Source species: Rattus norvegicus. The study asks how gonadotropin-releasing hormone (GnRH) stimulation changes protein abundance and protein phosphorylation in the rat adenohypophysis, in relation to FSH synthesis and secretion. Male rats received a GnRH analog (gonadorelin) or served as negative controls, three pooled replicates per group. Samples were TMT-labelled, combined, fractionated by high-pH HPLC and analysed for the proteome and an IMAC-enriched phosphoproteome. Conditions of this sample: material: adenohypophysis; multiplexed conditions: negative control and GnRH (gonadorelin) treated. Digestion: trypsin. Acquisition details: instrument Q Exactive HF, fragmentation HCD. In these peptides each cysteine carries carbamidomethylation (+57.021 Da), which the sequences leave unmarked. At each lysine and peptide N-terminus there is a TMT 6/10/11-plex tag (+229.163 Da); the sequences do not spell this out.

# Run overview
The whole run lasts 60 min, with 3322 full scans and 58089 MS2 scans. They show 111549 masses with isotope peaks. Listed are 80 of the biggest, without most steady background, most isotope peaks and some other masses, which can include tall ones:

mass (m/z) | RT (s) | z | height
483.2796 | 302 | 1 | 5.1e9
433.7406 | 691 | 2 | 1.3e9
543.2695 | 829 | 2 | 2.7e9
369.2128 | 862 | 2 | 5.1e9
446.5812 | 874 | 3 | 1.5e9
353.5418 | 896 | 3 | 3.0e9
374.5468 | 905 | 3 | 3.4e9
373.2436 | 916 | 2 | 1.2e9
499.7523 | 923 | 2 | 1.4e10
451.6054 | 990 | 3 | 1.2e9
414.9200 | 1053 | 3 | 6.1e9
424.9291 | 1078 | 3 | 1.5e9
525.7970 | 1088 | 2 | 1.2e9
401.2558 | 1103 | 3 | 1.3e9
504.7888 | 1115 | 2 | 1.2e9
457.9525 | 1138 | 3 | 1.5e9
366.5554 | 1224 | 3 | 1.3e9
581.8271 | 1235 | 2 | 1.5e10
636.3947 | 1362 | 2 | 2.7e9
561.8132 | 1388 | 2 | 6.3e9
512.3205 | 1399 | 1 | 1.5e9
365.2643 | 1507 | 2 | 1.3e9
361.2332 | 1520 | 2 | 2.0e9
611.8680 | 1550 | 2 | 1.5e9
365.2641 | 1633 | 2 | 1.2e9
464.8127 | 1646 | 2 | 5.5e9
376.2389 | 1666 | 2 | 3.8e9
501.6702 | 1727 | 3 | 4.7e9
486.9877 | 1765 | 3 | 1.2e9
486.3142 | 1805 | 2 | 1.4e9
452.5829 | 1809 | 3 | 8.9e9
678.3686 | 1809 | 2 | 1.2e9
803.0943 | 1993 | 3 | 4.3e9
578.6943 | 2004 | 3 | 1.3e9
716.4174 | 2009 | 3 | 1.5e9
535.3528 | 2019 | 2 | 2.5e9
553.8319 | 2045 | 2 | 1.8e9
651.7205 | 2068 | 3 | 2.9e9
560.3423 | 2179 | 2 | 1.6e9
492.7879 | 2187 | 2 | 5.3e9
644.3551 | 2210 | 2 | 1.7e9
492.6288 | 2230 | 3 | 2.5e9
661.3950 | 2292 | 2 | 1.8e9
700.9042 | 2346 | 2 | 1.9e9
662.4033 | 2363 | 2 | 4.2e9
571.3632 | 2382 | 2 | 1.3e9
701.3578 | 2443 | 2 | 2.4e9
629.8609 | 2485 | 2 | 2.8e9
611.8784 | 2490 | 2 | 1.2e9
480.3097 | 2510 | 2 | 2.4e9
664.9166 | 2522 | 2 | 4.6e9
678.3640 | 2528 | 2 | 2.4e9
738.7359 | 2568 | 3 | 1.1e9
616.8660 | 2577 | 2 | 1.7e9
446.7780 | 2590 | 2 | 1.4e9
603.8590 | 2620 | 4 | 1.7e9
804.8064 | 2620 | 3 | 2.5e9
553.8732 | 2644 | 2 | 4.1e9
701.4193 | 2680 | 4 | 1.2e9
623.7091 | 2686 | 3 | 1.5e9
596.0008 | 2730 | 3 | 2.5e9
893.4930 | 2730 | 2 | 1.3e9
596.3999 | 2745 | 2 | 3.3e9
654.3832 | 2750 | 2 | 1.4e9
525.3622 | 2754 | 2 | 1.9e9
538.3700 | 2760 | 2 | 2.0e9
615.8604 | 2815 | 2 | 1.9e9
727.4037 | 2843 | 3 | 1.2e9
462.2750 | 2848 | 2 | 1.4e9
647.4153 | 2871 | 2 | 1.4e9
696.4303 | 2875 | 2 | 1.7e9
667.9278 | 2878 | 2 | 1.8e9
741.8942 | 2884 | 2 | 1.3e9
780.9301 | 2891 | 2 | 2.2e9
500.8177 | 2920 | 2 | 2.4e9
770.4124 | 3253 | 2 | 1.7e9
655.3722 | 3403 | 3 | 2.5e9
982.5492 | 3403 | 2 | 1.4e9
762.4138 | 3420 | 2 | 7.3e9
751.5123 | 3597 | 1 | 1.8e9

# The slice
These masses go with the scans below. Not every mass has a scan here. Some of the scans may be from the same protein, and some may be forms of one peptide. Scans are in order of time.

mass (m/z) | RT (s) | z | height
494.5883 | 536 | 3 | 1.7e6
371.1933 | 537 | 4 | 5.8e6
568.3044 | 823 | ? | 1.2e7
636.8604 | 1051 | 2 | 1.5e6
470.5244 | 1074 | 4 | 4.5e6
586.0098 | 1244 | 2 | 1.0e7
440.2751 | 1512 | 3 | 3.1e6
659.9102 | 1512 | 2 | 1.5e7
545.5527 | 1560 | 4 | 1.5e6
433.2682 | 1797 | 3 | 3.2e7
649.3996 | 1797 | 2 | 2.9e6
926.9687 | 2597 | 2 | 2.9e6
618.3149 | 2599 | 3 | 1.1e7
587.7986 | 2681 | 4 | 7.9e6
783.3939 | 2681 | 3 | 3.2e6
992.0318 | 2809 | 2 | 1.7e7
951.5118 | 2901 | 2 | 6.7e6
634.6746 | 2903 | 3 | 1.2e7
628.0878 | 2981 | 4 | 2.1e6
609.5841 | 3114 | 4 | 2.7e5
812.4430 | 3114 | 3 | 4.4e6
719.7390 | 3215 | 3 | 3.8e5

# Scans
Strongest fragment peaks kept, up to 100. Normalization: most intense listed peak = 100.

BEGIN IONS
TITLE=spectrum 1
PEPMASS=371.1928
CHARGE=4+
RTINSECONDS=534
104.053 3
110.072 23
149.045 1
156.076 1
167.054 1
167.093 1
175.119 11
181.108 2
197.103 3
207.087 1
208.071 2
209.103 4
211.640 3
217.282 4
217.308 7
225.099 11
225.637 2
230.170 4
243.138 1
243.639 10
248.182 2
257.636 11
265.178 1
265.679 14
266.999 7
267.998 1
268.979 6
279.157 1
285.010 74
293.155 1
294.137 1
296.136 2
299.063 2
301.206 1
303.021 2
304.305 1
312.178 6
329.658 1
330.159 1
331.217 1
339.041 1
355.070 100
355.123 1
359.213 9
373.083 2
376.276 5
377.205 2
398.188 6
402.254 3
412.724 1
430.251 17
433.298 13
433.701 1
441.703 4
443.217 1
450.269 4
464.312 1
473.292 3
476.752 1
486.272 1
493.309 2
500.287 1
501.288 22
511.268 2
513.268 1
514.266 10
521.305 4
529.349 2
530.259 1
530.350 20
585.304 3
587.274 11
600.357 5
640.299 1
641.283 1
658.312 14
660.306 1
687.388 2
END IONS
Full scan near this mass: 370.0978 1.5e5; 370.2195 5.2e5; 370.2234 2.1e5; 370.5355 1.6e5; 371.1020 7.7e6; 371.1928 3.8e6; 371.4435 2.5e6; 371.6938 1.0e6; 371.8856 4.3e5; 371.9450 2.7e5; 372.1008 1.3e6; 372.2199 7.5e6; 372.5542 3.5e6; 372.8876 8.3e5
Peak annotations: {"175.119": "y1", "312.178": "y2", "443.217": "y3", "587.274": "y5", "294.137": "y5(2+)", "658.312": "y6", "329.658": "y6(2+)", "398.188": "y7(2+)", "441.703": "y8(2+)", "359.213": "b1", "430.251": "b2", "501.288": "b3", "600.357": "b4", "687.388": "b5", "412.724": "b6(2+)", "476.752": "b8(2+)", "640.299": "y6-18", "641.283": "y6-17", "511.268": "b9-18(2+)", "331.217": "a1", "402.254": "a2", "473.292": "a3", "296.136": "int SHA", "104.053": "Imm-M", "110.072": "Imm-H", "230.170": "whole tag"}
Best hit: EAAVSHAGSMHR (0.99)

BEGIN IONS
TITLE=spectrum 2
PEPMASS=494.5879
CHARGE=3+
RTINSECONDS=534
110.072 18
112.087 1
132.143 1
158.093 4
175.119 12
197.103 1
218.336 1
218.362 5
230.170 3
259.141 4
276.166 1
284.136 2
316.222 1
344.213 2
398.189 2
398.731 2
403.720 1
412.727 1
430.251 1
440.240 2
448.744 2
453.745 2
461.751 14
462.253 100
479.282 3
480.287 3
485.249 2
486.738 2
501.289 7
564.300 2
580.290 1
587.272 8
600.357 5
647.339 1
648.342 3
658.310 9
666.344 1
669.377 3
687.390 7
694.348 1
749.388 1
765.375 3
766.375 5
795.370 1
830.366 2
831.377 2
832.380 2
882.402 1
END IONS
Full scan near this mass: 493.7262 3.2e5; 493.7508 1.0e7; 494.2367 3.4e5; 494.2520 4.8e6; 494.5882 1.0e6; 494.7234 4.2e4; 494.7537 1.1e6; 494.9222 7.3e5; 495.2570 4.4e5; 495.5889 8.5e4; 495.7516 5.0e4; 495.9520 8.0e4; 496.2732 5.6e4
Same neutral mass as scan 1, in a different charge state and at about the same time. Recurring here: that scan's b3, b4, b5, b6(2+), y1, y5, y6 and y7(2+).
Peak annotations: {"175.119": "y1", "587.272": "y5", "658.310": "y6", "795.370": "y7", "398.189": "y7(2+)", "882.402": "y8", "430.251": "b2", "501.289": "b3", "600.357": "b4", "687.390": "b5", "412.727": "b6(2+)", "158.093": "y1-17", "669.377": "b5-18", "403.720": "b6-18(2+)", "110.072": "Imm-H", "112.087": "Imm-R-17", "230.170": "whole tag"}
Best hit: EAAVSHAGSMHR (0.99)

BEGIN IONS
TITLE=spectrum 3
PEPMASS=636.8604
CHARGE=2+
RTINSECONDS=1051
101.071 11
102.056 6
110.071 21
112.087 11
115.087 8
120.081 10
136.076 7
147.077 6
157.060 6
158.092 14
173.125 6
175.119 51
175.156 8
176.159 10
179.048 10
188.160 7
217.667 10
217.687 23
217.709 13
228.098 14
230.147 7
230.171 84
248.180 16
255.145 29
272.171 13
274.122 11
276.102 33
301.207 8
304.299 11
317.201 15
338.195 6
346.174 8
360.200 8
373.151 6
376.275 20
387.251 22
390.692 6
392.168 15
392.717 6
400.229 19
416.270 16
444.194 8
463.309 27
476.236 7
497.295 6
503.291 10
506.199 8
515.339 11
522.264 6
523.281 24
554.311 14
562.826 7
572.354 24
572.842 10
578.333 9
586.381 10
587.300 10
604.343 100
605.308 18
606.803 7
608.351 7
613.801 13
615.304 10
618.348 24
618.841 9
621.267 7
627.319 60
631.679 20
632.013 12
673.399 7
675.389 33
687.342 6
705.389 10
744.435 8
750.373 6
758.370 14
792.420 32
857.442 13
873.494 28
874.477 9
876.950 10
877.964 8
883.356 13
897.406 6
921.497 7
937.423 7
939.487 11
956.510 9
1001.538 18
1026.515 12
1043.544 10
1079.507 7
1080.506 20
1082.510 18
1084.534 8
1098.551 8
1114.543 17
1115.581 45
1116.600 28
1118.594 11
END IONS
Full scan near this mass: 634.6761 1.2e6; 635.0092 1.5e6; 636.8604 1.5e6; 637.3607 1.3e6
Peak annotations: {"175.119": "y1", "272.171": "y2", "400.229": "y3", "687.342": "y6", "758.370": "y7", "857.442": "y8", "956.510": "y9", "317.201": "b1", "416.270": "b2", "515.339": "b3", "586.381": "b4", "673.399": "b5", "744.435": "b6", "873.494": "b7", "1001.538": "b8", "158.092": "y1-17", "255.145": "y2-17", "939.487": "y9-17", "101.071": "Imm-Q", "102.056": "Imm-E", "112.087": "Imm-R-17", "230.171": "whole tag"}
Best hit: SVVASAEQPR (0.99)

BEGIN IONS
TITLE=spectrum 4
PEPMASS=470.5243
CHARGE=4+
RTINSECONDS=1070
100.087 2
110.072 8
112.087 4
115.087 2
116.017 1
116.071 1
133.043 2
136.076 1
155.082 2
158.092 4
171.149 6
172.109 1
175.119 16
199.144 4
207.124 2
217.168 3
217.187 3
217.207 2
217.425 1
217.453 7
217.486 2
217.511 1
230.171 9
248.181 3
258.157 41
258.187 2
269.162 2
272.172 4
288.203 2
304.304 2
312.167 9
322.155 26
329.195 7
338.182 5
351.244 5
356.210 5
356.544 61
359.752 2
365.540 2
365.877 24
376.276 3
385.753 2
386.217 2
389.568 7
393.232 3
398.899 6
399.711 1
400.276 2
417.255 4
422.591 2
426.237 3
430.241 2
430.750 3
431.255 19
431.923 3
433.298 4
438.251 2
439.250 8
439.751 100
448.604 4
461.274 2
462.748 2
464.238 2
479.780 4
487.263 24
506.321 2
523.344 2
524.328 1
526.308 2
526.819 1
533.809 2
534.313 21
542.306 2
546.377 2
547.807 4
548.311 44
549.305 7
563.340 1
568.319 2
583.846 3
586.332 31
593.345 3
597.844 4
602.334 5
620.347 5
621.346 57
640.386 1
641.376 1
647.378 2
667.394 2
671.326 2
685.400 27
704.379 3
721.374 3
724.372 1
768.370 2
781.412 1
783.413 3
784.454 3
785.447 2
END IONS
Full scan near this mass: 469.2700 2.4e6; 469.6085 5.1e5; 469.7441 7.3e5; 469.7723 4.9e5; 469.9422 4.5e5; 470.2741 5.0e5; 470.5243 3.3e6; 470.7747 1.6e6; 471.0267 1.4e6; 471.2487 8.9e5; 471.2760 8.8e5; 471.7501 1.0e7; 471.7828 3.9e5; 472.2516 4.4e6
Peak annotations: {"175.119": "y1", "329.195": "y3", "430.241": "y4", "487.263": "y5", "586.332": "y6", "685.400": "y7", "351.244": "b2(2+)", "431.255": "b3(2+)", "479.780": "b4(2+)", "548.311": "b5(2+)", "365.877": "b5(3+)", "597.844": "b6(2+)", "398.899": "b6(3+)", "647.378": "b7(2+)", "431.923": "b7(3+)", "158.092": "y1-17", "312.167": "y3-17", "568.319": "y6-18", "667.394": "y7-18", "110.072": "Imm-H", "112.087": "Imm-R-17", "133.043": "Imm-C(cam)", "230.171": "whole tag"}
Best hit: KNCPHVVVGTPGR (0.99)

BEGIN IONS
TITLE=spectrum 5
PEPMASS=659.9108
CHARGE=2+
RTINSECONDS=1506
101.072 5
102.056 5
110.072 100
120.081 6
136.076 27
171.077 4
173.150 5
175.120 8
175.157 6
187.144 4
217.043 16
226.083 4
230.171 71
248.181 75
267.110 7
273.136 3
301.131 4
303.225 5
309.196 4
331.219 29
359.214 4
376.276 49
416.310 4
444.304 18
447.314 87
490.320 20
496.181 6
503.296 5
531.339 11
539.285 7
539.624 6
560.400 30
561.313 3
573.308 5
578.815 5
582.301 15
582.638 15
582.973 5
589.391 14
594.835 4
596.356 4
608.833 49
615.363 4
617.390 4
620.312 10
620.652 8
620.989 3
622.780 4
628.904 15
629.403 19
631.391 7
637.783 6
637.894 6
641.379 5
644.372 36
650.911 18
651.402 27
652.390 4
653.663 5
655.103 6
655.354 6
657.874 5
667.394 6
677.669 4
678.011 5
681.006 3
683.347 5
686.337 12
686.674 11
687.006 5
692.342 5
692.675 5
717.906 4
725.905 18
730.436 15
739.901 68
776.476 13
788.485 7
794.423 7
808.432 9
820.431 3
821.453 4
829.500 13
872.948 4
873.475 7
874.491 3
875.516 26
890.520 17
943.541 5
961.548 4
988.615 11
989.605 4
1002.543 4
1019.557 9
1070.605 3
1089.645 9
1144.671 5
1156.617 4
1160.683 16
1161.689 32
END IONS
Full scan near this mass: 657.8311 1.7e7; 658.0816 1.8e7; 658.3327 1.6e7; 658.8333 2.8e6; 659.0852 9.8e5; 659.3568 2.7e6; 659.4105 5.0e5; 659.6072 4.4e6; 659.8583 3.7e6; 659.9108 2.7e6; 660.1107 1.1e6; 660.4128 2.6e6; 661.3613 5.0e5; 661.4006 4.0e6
Peak annotations: {"376.276": "y1", "490.320": "y2", "589.391": "y3", "788.485": "y5", "875.516": "y6", "331.219": "b1", "444.304": "b2", "531.339": "b3", "730.436": "b5", "829.500": "b6", "943.541": "b7", "641.379": "b4-18", "303.225": "a1", "416.310": "a2", "651.402": "precursor-17(2+)", "101.072": "Imm-Q", "230.171": "whole tag"}
Best hit: TISQAVNK (0.99)

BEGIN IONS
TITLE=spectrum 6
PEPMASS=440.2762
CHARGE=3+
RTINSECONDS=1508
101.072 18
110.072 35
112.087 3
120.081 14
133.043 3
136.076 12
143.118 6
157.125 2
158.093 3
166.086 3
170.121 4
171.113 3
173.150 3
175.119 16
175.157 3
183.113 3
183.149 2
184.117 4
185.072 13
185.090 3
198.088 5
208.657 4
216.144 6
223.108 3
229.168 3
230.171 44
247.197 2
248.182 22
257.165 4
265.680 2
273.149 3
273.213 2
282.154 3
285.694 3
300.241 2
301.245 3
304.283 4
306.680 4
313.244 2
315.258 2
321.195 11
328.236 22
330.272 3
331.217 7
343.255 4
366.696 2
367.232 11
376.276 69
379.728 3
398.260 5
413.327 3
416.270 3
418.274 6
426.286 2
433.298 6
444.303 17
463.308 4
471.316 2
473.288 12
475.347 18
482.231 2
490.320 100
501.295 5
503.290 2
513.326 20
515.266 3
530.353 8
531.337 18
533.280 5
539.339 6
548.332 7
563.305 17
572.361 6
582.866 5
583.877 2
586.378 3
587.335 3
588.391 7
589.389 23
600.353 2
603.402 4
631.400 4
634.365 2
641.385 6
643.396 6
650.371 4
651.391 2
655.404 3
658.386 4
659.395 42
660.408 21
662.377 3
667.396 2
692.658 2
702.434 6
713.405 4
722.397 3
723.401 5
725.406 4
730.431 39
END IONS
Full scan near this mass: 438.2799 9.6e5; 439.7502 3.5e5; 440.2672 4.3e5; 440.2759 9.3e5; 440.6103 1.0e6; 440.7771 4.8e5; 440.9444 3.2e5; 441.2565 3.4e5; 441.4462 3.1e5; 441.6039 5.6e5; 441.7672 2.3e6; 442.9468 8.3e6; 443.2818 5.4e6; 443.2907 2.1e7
The same neutral mass as scan 5, in a different charge state and at about the same time. Shared peaks include that scan's b1, b2, b3, b5, y1, y2 and y3.
Peak annotations: {"376.276": "y1", "490.320": "y2", "589.389": "y3", "331.217": "b1", "444.303": "b2", "531.337": "b3", "659.395": "b4", "730.431": "b5", "473.288": "y2-17", "572.361": "y3-17", "643.396": "y4-17", "513.326": "b3-18", "641.385": "b4-18", "713.405": "b5-17", "631.400": "a4", "702.434": "a5", "143.118": "int AV-28", "171.113": "int AV", "101.072": "Imm-Q", "230.171": "whole tag"}
Best hit: TISQAVNK (0.99)

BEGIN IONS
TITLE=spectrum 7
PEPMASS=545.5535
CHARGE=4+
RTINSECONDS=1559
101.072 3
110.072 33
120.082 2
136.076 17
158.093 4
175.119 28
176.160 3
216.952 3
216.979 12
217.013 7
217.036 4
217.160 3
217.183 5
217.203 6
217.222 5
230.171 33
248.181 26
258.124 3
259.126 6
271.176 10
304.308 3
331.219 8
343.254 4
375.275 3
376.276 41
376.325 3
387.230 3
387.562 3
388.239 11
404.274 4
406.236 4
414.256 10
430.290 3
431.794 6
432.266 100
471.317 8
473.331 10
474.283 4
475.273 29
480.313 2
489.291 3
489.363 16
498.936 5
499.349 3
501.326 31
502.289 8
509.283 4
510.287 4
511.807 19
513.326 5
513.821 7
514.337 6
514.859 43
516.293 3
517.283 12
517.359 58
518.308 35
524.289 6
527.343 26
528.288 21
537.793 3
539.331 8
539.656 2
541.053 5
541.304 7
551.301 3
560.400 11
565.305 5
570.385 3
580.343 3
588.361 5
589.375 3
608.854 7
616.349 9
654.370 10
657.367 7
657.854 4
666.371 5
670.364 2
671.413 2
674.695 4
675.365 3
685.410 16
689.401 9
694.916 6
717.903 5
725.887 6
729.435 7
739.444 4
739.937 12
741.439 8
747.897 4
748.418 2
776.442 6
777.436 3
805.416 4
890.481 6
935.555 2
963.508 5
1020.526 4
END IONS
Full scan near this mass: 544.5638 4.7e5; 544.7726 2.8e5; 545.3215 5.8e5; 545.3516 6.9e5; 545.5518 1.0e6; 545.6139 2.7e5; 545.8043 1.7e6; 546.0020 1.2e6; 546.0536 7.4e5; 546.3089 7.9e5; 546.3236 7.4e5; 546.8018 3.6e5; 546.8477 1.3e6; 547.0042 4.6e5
Peak annotations: {"376.276": "y1", "431.794": "y3(2+)", "511.807": "y4(2+)", "580.343": "y5(2+)", "387.230": "y5(3+)", "608.854": "y6(2+)", "406.236": "y6(3+)", "666.371": "y7(2+)", "747.897": "y8(2+)", "498.936": "y8(3+)", "805.416": "y9(2+)", "343.254": "b1", "471.317": "b2", "570.385": "b3", "685.410": "b4", "963.508": "b6", "1020.526": "b7", "657.367": "y7-18(2+)", "657.854": "y7-17(2+)", "541.053": "precursor-18(4+)", "541.304": "precursor-17(4+)", "101.072": "Imm-Q", "110.072": "Imm-H", "136.076": "Imm-Y", "230.171": "whole tag", "387.562": "y5(3+) iso1"}
Best hit: IQVDYDGHCKEK (0.99)

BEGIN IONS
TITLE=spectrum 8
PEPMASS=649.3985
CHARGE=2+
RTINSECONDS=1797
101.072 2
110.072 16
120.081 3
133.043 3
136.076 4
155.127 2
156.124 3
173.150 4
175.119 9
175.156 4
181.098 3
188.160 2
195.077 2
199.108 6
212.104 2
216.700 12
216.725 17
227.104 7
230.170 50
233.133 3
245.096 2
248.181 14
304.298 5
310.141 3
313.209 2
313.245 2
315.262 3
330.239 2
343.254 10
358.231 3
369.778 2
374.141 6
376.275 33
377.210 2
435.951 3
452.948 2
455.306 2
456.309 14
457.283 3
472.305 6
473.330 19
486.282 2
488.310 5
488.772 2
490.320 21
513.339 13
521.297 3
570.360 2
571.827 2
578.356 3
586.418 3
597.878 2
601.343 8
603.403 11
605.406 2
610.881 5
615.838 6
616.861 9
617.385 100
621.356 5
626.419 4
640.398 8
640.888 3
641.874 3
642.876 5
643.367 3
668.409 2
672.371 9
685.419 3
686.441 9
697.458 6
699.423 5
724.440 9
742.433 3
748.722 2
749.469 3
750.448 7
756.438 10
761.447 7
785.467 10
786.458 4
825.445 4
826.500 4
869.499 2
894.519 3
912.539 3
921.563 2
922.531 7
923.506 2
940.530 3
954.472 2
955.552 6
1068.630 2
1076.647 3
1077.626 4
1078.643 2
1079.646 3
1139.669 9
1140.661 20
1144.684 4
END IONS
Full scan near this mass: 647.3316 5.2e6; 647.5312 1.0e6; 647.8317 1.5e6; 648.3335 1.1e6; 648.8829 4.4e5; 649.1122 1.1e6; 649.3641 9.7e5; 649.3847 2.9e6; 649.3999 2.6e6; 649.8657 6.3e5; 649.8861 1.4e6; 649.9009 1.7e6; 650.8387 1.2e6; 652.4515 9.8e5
Peak annotations: {"376.275": "y1", "513.339": "y2", "626.419": "y3", "697.458": "y4", "826.500": "y5", "955.552": "y6", "343.254": "b1", "472.305": "b2", "601.343": "b3", "672.371": "b4", "785.467": "b5", "922.531": "b6", "315.262": "a1", "640.398": "precursor-18(2+)", "640.888": "precursor-17(2+)", "110.072": "Imm-H", "230.170": "whole tag"}
Best hit: LEEALHK (0.99)

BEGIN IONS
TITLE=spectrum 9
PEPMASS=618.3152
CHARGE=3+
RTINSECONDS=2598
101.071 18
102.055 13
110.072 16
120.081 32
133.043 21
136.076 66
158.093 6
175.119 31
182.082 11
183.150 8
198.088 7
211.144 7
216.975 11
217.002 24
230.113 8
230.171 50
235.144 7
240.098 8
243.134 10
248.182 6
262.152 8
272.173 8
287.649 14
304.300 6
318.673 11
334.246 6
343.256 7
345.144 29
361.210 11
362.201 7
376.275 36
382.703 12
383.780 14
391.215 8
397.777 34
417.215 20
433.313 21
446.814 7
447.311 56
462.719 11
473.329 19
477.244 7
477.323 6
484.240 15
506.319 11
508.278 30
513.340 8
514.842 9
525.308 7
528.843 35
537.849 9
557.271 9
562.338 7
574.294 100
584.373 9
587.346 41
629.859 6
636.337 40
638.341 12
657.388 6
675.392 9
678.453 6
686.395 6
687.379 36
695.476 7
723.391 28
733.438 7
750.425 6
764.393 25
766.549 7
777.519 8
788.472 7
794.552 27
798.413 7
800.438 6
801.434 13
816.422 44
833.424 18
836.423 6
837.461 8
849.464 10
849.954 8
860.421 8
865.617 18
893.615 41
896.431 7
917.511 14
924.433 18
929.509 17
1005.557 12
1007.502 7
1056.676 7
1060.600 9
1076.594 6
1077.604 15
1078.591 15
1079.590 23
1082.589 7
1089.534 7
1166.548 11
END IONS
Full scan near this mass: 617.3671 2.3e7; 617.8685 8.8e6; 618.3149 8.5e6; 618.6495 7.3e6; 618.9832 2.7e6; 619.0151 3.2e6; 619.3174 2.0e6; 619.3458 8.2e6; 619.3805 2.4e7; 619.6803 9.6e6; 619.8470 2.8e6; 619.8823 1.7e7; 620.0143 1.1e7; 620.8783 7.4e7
Peak annotations: {"175.119": "y1", "262.152": "y2", "477.244": "y4", "574.294": "y5", "287.649": "y5(2+)", "687.379": "y6", "816.422": "y7", "929.509": "y8", "1089.534": "y9", "361.210": "b1", "508.278": "b2", "636.337": "b3", "764.393": "b4", "924.433": "b5", "1166.548": "b7", "158.093": "y1-17", "557.271": "y5-17", "798.413": "y7-18", "896.431": "a5", "101.071": "Imm-Q", "102.055": "Imm-E", "120.081": "Imm-F", "133.043": "Imm-C(cam)", "230.171": "whole tag"}
Best hit: MFQQCLELPSQSR (0.99)

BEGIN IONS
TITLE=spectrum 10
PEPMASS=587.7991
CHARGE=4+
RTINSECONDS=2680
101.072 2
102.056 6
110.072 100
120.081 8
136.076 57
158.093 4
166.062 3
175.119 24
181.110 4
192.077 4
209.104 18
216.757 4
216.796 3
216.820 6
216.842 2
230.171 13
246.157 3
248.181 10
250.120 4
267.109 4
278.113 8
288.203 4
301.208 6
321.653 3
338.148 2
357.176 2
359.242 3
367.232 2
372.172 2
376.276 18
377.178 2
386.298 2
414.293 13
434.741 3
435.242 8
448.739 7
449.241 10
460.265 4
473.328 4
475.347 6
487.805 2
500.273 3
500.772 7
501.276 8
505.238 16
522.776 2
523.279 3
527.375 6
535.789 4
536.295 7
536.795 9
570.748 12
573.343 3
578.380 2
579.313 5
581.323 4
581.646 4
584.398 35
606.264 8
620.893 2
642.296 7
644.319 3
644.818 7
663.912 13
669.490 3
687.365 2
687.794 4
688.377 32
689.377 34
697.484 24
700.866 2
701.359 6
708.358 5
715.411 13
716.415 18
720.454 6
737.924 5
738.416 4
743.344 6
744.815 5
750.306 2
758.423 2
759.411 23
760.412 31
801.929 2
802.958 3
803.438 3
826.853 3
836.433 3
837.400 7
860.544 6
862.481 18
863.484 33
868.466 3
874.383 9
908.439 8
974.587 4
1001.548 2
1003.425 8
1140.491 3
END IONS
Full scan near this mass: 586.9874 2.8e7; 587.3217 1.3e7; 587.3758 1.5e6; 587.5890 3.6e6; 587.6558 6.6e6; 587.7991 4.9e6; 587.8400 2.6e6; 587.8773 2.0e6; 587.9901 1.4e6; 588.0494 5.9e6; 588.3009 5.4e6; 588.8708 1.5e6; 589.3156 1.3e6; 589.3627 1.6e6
Peak annotations: {"175.119": "y1", "377.178": "y3", "505.238": "y5", "642.296": "y6", "321.653": "y6(2+)", "743.344": "y7", "372.172": "y7(2+)", "874.383": "y8", "1003.425": "y9", "1140.491": "y10", "570.748": "y10(2+)", "606.264": "y11(2+)", "687.794": "y12(2+)", "744.815": "y13(2+)", "301.208": "b1", "414.293": "b2", "527.375": "b3", "584.398": "b4", "697.484": "b5", "860.544": "b6", "974.587": "b7", "158.093": "y1-17", "386.298": "a2", "669.490": "a5", "181.110": "int AH-28", "209.104": "int AH", "250.120": "int YN-28", "267.109": "int HE", "278.113": "int YN", "338.148": "int AHE", "102.056": "Imm-E", "110.072": "Imm-H", "136.076": "Imm-Y", "230.171": "whole tag"}
Best hit: AIIGLYNYAHEMTHGASDR (0.99)
Apparently also in the isolation window: TELDAHFENLLAR (3+), giving y2 246.157, y3 359.242, b3 573.343, y6 715.411, b5 759.411, y7 862.481

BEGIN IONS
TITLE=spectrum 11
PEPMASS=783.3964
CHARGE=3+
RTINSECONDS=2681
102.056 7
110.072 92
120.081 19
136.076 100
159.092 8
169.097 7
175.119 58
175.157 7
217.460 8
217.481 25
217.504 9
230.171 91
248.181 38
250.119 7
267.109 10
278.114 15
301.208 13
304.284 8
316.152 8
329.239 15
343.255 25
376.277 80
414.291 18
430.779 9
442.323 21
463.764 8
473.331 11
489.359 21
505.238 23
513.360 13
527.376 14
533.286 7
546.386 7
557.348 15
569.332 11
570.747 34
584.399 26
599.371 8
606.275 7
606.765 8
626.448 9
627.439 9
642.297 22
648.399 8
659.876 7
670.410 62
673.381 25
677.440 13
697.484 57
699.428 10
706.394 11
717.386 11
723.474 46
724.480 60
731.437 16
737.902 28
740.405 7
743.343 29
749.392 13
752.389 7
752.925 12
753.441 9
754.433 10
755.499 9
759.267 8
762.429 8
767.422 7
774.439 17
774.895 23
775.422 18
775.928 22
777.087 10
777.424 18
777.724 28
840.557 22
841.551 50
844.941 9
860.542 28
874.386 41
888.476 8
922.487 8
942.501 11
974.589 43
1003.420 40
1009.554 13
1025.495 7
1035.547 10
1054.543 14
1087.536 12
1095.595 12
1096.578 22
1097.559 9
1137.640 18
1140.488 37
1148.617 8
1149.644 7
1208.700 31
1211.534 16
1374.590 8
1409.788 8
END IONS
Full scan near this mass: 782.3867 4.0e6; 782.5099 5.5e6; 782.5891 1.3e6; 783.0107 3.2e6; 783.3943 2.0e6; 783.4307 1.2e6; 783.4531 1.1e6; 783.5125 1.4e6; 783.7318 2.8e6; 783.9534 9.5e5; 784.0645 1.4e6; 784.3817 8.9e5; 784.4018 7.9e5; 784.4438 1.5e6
Same neutral mass as scan 10, in a different charge state and at about the same time. The peaks in common include scan 10's y1, y5, y6, y7, y8, y9, y10 and y10(2+).
Peak annotations: {"175.119": "y1", "505.238": "y5", "642.297": "y6", "743.343": "y7", "874.386": "y8", "1003.420": "y9", "1140.488": "y10", "570.747": "y10(2+)", "1211.534": "y11", "1374.590": "y12", "301.208": "b1", "414.291": "b2", "527.376": "b3", "584.399": "b4", "697.484": "b5", "860.542": "b6", "974.589": "b7", "1208.700": "b9", "673.381": "b10(2+)", "737.902": "b11(2+)", "1087.536": "b18(2+)", "844.941": "b13-18(2+)", "777.724": "precursor-17(3+)", "250.119": "int YN-28", "267.109": "int HE", "278.114": "int YN", "102.056": "Imm-E", "110.072": "Imm-H", "136.076": "Imm-Y", "230.171": "whole tag"}
Best hit: AIIGLYNYAHEMTHGASDR (0.99)

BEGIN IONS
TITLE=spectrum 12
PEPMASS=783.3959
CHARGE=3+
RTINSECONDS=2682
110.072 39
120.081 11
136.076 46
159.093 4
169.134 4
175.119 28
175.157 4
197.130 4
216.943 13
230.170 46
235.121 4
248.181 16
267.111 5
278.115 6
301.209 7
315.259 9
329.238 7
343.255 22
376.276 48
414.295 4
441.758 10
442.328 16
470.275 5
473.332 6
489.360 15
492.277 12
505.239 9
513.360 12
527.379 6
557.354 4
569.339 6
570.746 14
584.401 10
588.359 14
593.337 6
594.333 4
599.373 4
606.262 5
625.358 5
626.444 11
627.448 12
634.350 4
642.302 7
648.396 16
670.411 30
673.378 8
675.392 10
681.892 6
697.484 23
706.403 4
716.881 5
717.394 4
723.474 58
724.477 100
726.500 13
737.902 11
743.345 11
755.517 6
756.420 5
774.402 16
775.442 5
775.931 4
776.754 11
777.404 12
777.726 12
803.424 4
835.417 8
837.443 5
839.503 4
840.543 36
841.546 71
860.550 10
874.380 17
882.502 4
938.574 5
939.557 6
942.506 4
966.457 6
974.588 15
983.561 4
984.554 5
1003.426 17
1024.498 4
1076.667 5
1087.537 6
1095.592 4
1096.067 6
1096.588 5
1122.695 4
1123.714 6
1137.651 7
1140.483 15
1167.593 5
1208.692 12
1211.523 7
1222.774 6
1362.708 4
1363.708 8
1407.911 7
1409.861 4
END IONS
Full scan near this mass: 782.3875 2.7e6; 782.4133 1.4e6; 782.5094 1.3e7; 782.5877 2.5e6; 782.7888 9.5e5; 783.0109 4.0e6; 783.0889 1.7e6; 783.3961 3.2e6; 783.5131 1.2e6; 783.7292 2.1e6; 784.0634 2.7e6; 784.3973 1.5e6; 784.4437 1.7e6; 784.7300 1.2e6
The same neutral mass as scan 10, at another charge and at about the same time. Recurring here: scan 10's y5, y6, y7, y8, y9, y10, y10(2+) and y11(2+).
Peak annotations: {"175.119": "y1", "505.239": "y5", "642.302": "y6", "743.345": "y7", "874.380": "y8", "1003.426": "y9", "1140.483": "y10", "570.746": "y10(2+)", "1211.523": "y11", "606.262": "y11(2+)", "1024.498": "y18(2+)", "301.209": "b1", "414.295": "b2", "527.379": "b3", "584.401": "b4", "697.484": "b5", "860.550": "b6", "974.588": "b7", "1137.651": "b8", "1208.692": "b9", "673.378": "b10(2+)", "737.902": "b11(2+)", "803.424": "b12(2+)", "1087.537": "b18(2+)", "777.404": "precursor-18(3+)", "777.726": "precursor-17(3+)", "110.072": "Imm-H", "136.076": "Imm-Y", "230.170": "whole tag"}
Best hit: AIIGLYNYAHEMTHGASDR (0.99)

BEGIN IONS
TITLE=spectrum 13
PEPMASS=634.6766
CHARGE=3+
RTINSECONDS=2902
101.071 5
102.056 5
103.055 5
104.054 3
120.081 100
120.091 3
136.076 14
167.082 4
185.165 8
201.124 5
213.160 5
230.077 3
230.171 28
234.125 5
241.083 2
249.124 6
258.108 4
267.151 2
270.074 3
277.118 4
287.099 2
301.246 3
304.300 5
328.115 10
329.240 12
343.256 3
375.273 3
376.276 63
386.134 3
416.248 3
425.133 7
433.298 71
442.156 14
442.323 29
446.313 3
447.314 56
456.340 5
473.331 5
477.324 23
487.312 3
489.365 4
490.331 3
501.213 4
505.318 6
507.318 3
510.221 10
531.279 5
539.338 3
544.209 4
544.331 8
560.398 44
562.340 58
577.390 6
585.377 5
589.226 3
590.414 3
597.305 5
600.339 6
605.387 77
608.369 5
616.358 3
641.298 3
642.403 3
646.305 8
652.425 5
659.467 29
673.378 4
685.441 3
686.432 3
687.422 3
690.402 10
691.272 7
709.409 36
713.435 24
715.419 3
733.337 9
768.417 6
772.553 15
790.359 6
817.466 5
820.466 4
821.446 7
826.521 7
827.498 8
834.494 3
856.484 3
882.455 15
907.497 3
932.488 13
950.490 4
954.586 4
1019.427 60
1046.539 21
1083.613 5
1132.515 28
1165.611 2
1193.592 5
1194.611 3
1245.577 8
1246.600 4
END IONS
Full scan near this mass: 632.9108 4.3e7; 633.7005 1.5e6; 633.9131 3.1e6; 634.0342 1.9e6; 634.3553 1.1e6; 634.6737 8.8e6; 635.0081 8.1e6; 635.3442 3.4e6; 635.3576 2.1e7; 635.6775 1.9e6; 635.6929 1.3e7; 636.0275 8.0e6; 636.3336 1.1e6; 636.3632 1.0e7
Peak annotations: {"376.276": "y1", "433.298": "y2", "562.340": "y3", "709.409": "y4", "856.484": "y5", "329.240": "b1", "442.323": "b2", "605.387": "b3", "817.466": "b5", "932.488": "b6", "1046.539": "b7", "544.331": "y3-18", "301.246": "a1", "577.390": "a3", "230.077": "int DN", "249.124": "int FE-28", "277.118": "int FE", "328.115": "int PN(+0.98)D", "442.156": "int PN(+0.98)DN", "589.226": "int PN(+0.98)DNF", "102.056": "Imm-E", "120.081": "Imm-F", "136.076": "Imm-Y", "230.171": "whole tag"}
Best hit: VLYPN(+0.98)DNFFEGK (0.98)

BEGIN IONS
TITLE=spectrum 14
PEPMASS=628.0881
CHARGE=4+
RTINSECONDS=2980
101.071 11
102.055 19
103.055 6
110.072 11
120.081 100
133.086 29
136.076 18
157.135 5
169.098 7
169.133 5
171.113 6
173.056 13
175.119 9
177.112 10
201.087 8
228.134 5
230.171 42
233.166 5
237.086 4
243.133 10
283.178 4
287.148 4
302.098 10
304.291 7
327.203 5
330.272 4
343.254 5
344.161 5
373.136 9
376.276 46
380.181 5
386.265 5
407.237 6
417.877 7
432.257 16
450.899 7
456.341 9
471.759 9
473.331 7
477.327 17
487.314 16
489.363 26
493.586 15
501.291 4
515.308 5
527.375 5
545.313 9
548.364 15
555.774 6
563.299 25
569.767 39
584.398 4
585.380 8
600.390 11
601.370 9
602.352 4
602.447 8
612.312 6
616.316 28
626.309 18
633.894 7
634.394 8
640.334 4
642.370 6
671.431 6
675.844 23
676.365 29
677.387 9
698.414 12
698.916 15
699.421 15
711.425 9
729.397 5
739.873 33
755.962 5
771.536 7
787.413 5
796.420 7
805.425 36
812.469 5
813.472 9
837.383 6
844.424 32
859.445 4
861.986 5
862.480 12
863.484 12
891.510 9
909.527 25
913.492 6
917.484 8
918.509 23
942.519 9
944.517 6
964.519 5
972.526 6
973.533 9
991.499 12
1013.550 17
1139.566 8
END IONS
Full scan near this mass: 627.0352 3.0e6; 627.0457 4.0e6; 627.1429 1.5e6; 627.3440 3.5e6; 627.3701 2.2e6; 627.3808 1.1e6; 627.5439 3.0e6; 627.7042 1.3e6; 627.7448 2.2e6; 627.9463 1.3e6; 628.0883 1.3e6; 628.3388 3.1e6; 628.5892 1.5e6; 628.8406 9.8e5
Peak annotations: {"175.119": "y1", "432.257": "y4", "563.299": "y5", "805.425": "y7", "918.509": "y8", "569.767": "b7(2+)", "380.181": "b7(3+)", "626.309": "b8(2+)", "417.877": "b8(3+)", "675.844": "b9(2+)", "450.899": "b9(3+)", "739.873": "b10(2+)", "493.586": "b10(3+)", "796.420": "b11(2+)", "917.484": "b13(2+)", "787.413": "y7-18", "101.071": "Imm-Q", "102.055": "Imm-E", "110.072": "Imm-H", "230.171": "whole tag"}
Best hit: DRNEPCHIVQILEIMSAVR (0.99)
Apparently also in the isolation window: GVDDLDFFIGDEAIEKPTYATK (5+), giving y1 376.276, y2 477.327, b3 501.291, y3 548.364, b4 616.316, y4 711.425, b5 729.397, y5 812.469, b6 844.424, y6 909.527, b7 991.499

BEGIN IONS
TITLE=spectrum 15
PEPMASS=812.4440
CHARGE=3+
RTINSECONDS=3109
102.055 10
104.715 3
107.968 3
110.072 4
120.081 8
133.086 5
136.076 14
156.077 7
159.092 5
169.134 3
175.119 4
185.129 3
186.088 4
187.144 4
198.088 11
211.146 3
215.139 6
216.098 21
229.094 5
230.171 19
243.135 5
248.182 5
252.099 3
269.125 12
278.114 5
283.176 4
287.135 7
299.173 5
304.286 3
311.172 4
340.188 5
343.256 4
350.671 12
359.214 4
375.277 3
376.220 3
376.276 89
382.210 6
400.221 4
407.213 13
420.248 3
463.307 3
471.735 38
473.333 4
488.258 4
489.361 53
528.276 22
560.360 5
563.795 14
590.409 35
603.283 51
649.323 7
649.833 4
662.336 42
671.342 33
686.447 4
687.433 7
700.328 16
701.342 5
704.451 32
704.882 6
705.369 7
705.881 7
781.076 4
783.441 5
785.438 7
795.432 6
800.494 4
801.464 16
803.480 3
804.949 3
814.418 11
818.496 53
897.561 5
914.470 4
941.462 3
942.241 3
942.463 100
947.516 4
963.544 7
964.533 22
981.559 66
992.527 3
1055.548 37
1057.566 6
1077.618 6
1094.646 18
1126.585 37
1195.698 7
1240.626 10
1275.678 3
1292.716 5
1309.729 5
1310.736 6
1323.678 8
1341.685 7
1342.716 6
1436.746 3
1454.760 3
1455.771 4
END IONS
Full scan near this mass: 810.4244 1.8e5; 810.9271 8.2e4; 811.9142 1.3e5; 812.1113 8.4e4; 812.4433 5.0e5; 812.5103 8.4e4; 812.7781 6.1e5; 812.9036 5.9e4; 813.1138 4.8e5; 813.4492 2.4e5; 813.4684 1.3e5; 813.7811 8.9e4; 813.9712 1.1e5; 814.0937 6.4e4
Peak annotations: {"376.276": "y1", "489.361": "y2", "590.409": "y3", "704.451": "y4", "818.496": "y5", "981.559": "y6", "1094.646": "y7", "1195.698": "y8", "1309.729": "y9", "359.214": "b1", "488.258": "b2", "603.283": "b3", "942.463": "b6", "1055.548": "b7", "1126.585": "b8", "1240.626": "b9", "1341.685": "b10", "1454.760": "b11", "686.447": "y4-18", "801.464": "y5-17", "963.544": "y6-18", "964.533": "y6-17", "1077.618": "y7-17", "1292.716": "y9-17", "1436.746": "b11-18", "914.470": "a6", "185.129": "int LA", "186.088": "int AN", "187.144": "int TL-28", "198.088": "int NT-18", "211.146": "int PL", "215.139": "int TL", "216.098": "int NT", "229.094": "int NN", "243.135": "int LE", "269.125": "int ANT-18", "278.114": "int YN", "287.135": "int ANT", "299.173": "int LAN", "340.188": "int PLE", "400.221": "int LANT", "102.055": "Imm-E", "136.076": "Imm-Y", "230.171": "whole tag", "1310.736": "y9 iso1", "1455.771": "b11 iso1"}
Best hit: EEDPLELANTLYNNTIK (0.99)

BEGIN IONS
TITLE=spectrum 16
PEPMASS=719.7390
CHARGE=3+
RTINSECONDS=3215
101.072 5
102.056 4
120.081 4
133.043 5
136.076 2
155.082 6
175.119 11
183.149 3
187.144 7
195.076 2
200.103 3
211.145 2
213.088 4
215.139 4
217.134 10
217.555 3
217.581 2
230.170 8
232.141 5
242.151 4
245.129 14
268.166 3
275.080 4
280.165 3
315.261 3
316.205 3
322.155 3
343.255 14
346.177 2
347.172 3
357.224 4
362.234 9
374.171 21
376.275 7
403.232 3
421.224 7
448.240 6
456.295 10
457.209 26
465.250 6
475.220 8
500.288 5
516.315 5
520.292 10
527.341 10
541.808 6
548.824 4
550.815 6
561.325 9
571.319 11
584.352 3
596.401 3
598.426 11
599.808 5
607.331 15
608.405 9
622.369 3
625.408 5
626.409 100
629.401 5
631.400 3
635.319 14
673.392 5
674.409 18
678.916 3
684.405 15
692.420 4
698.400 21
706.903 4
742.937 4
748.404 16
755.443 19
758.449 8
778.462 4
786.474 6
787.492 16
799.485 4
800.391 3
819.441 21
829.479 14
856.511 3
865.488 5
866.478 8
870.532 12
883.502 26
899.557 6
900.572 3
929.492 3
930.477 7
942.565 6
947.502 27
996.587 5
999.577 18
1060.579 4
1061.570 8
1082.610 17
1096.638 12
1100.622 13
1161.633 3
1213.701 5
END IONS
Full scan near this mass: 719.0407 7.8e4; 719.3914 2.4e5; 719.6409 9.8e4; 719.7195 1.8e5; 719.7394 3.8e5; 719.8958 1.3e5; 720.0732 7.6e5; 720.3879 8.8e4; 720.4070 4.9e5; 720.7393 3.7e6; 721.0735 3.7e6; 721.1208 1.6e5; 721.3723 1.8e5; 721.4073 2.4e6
Peak annotations: {"175.119": "y1", "403.232": "y3", "516.315": "y4", "629.401": "y5", "758.449": "y6", "829.479": "y7", "942.565": "y8", "999.577": "y9", "1096.638": "y10", "548.824": "y10(2+)", "448.240": "b1", "561.325": "b2", "674.409": "b3", "787.492": "b4", "1061.570": "b6", "102.056": "Imm-E", "133.043": "Imm-C(cam)", "230.170": "whole tag"}
Best hit: W(+31.99)LLLCNPGLAEIIVER (0.90)

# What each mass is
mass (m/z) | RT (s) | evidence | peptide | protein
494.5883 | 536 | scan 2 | EAAVSHAGSMHR | Nckap1
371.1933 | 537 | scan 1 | EAAVSHAGSMHR | Nckap1
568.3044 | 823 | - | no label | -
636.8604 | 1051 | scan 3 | SVVASAEQPR | Ppp1r2
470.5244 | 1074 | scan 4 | KNCPHVVVGTPGR | Ddx39a
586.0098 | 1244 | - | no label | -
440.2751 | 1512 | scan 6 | TISQAVNK | Nckap1
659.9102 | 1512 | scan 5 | TISQAVNK | Nckap1
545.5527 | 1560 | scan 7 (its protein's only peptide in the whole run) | IQVDYDGHCKEK | Fstl1 (rests on one peptide)
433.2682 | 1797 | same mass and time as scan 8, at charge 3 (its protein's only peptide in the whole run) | LEEALHK | Snx18 (rests on one peptide)
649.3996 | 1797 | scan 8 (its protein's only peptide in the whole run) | LEEALHK | Snx18 (rests on one peptide)
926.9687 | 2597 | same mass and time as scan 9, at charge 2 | MFQQCLELPSQSR | Nckap1
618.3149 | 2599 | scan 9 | MFQQCLELPSQSR | Nckap1
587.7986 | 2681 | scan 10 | AIIGLYNYAHEMTHGASDR | Nckap1
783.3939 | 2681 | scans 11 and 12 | AIIGLYNYAHEMTHGASDR | Nckap1
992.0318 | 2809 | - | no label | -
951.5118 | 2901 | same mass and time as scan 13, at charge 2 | VLYPN(+0.98)DNFFEGK | Pygb (or a close relative)
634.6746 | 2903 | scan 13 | VLYPN(+0.98)DNFFEGK | Pygb (or a close relative)
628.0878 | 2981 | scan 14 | DRNEPCHIVQILEIMSAVR | Tatdn1
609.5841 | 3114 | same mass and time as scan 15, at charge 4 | EEDPLELANTLYNNTIK | Tatdn1
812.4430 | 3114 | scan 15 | EEDPLELANTLYNNTIK | Tatdn1
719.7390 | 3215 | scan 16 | W(+31.99)LLLCNPGLAEIIVER | Pygb

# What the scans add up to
- Scans 1, 2, 5, 6, 9, 10, 11 and 12: 4 peptides of Nck-associated protein 1 (Nckap1, P55161). These scans cover residues 155-173, 329-340, 552-564 and 636-643 of its 1128 residues.
- Scans 13 and 16: 2 peptides of Glycogen phosphorylase, brain form (Pygb, P53534). These scans cover residues 279-290 and 492-507 of its 838 residues. 1 of the peptides could also come from a close relative.
- Scans 14 and 15: 2 peptides of Deoxyribonuclease TATDN1 (Tatdn1, A0A8I6AHP3). These scans cover residues 256-291 of its 295 residues.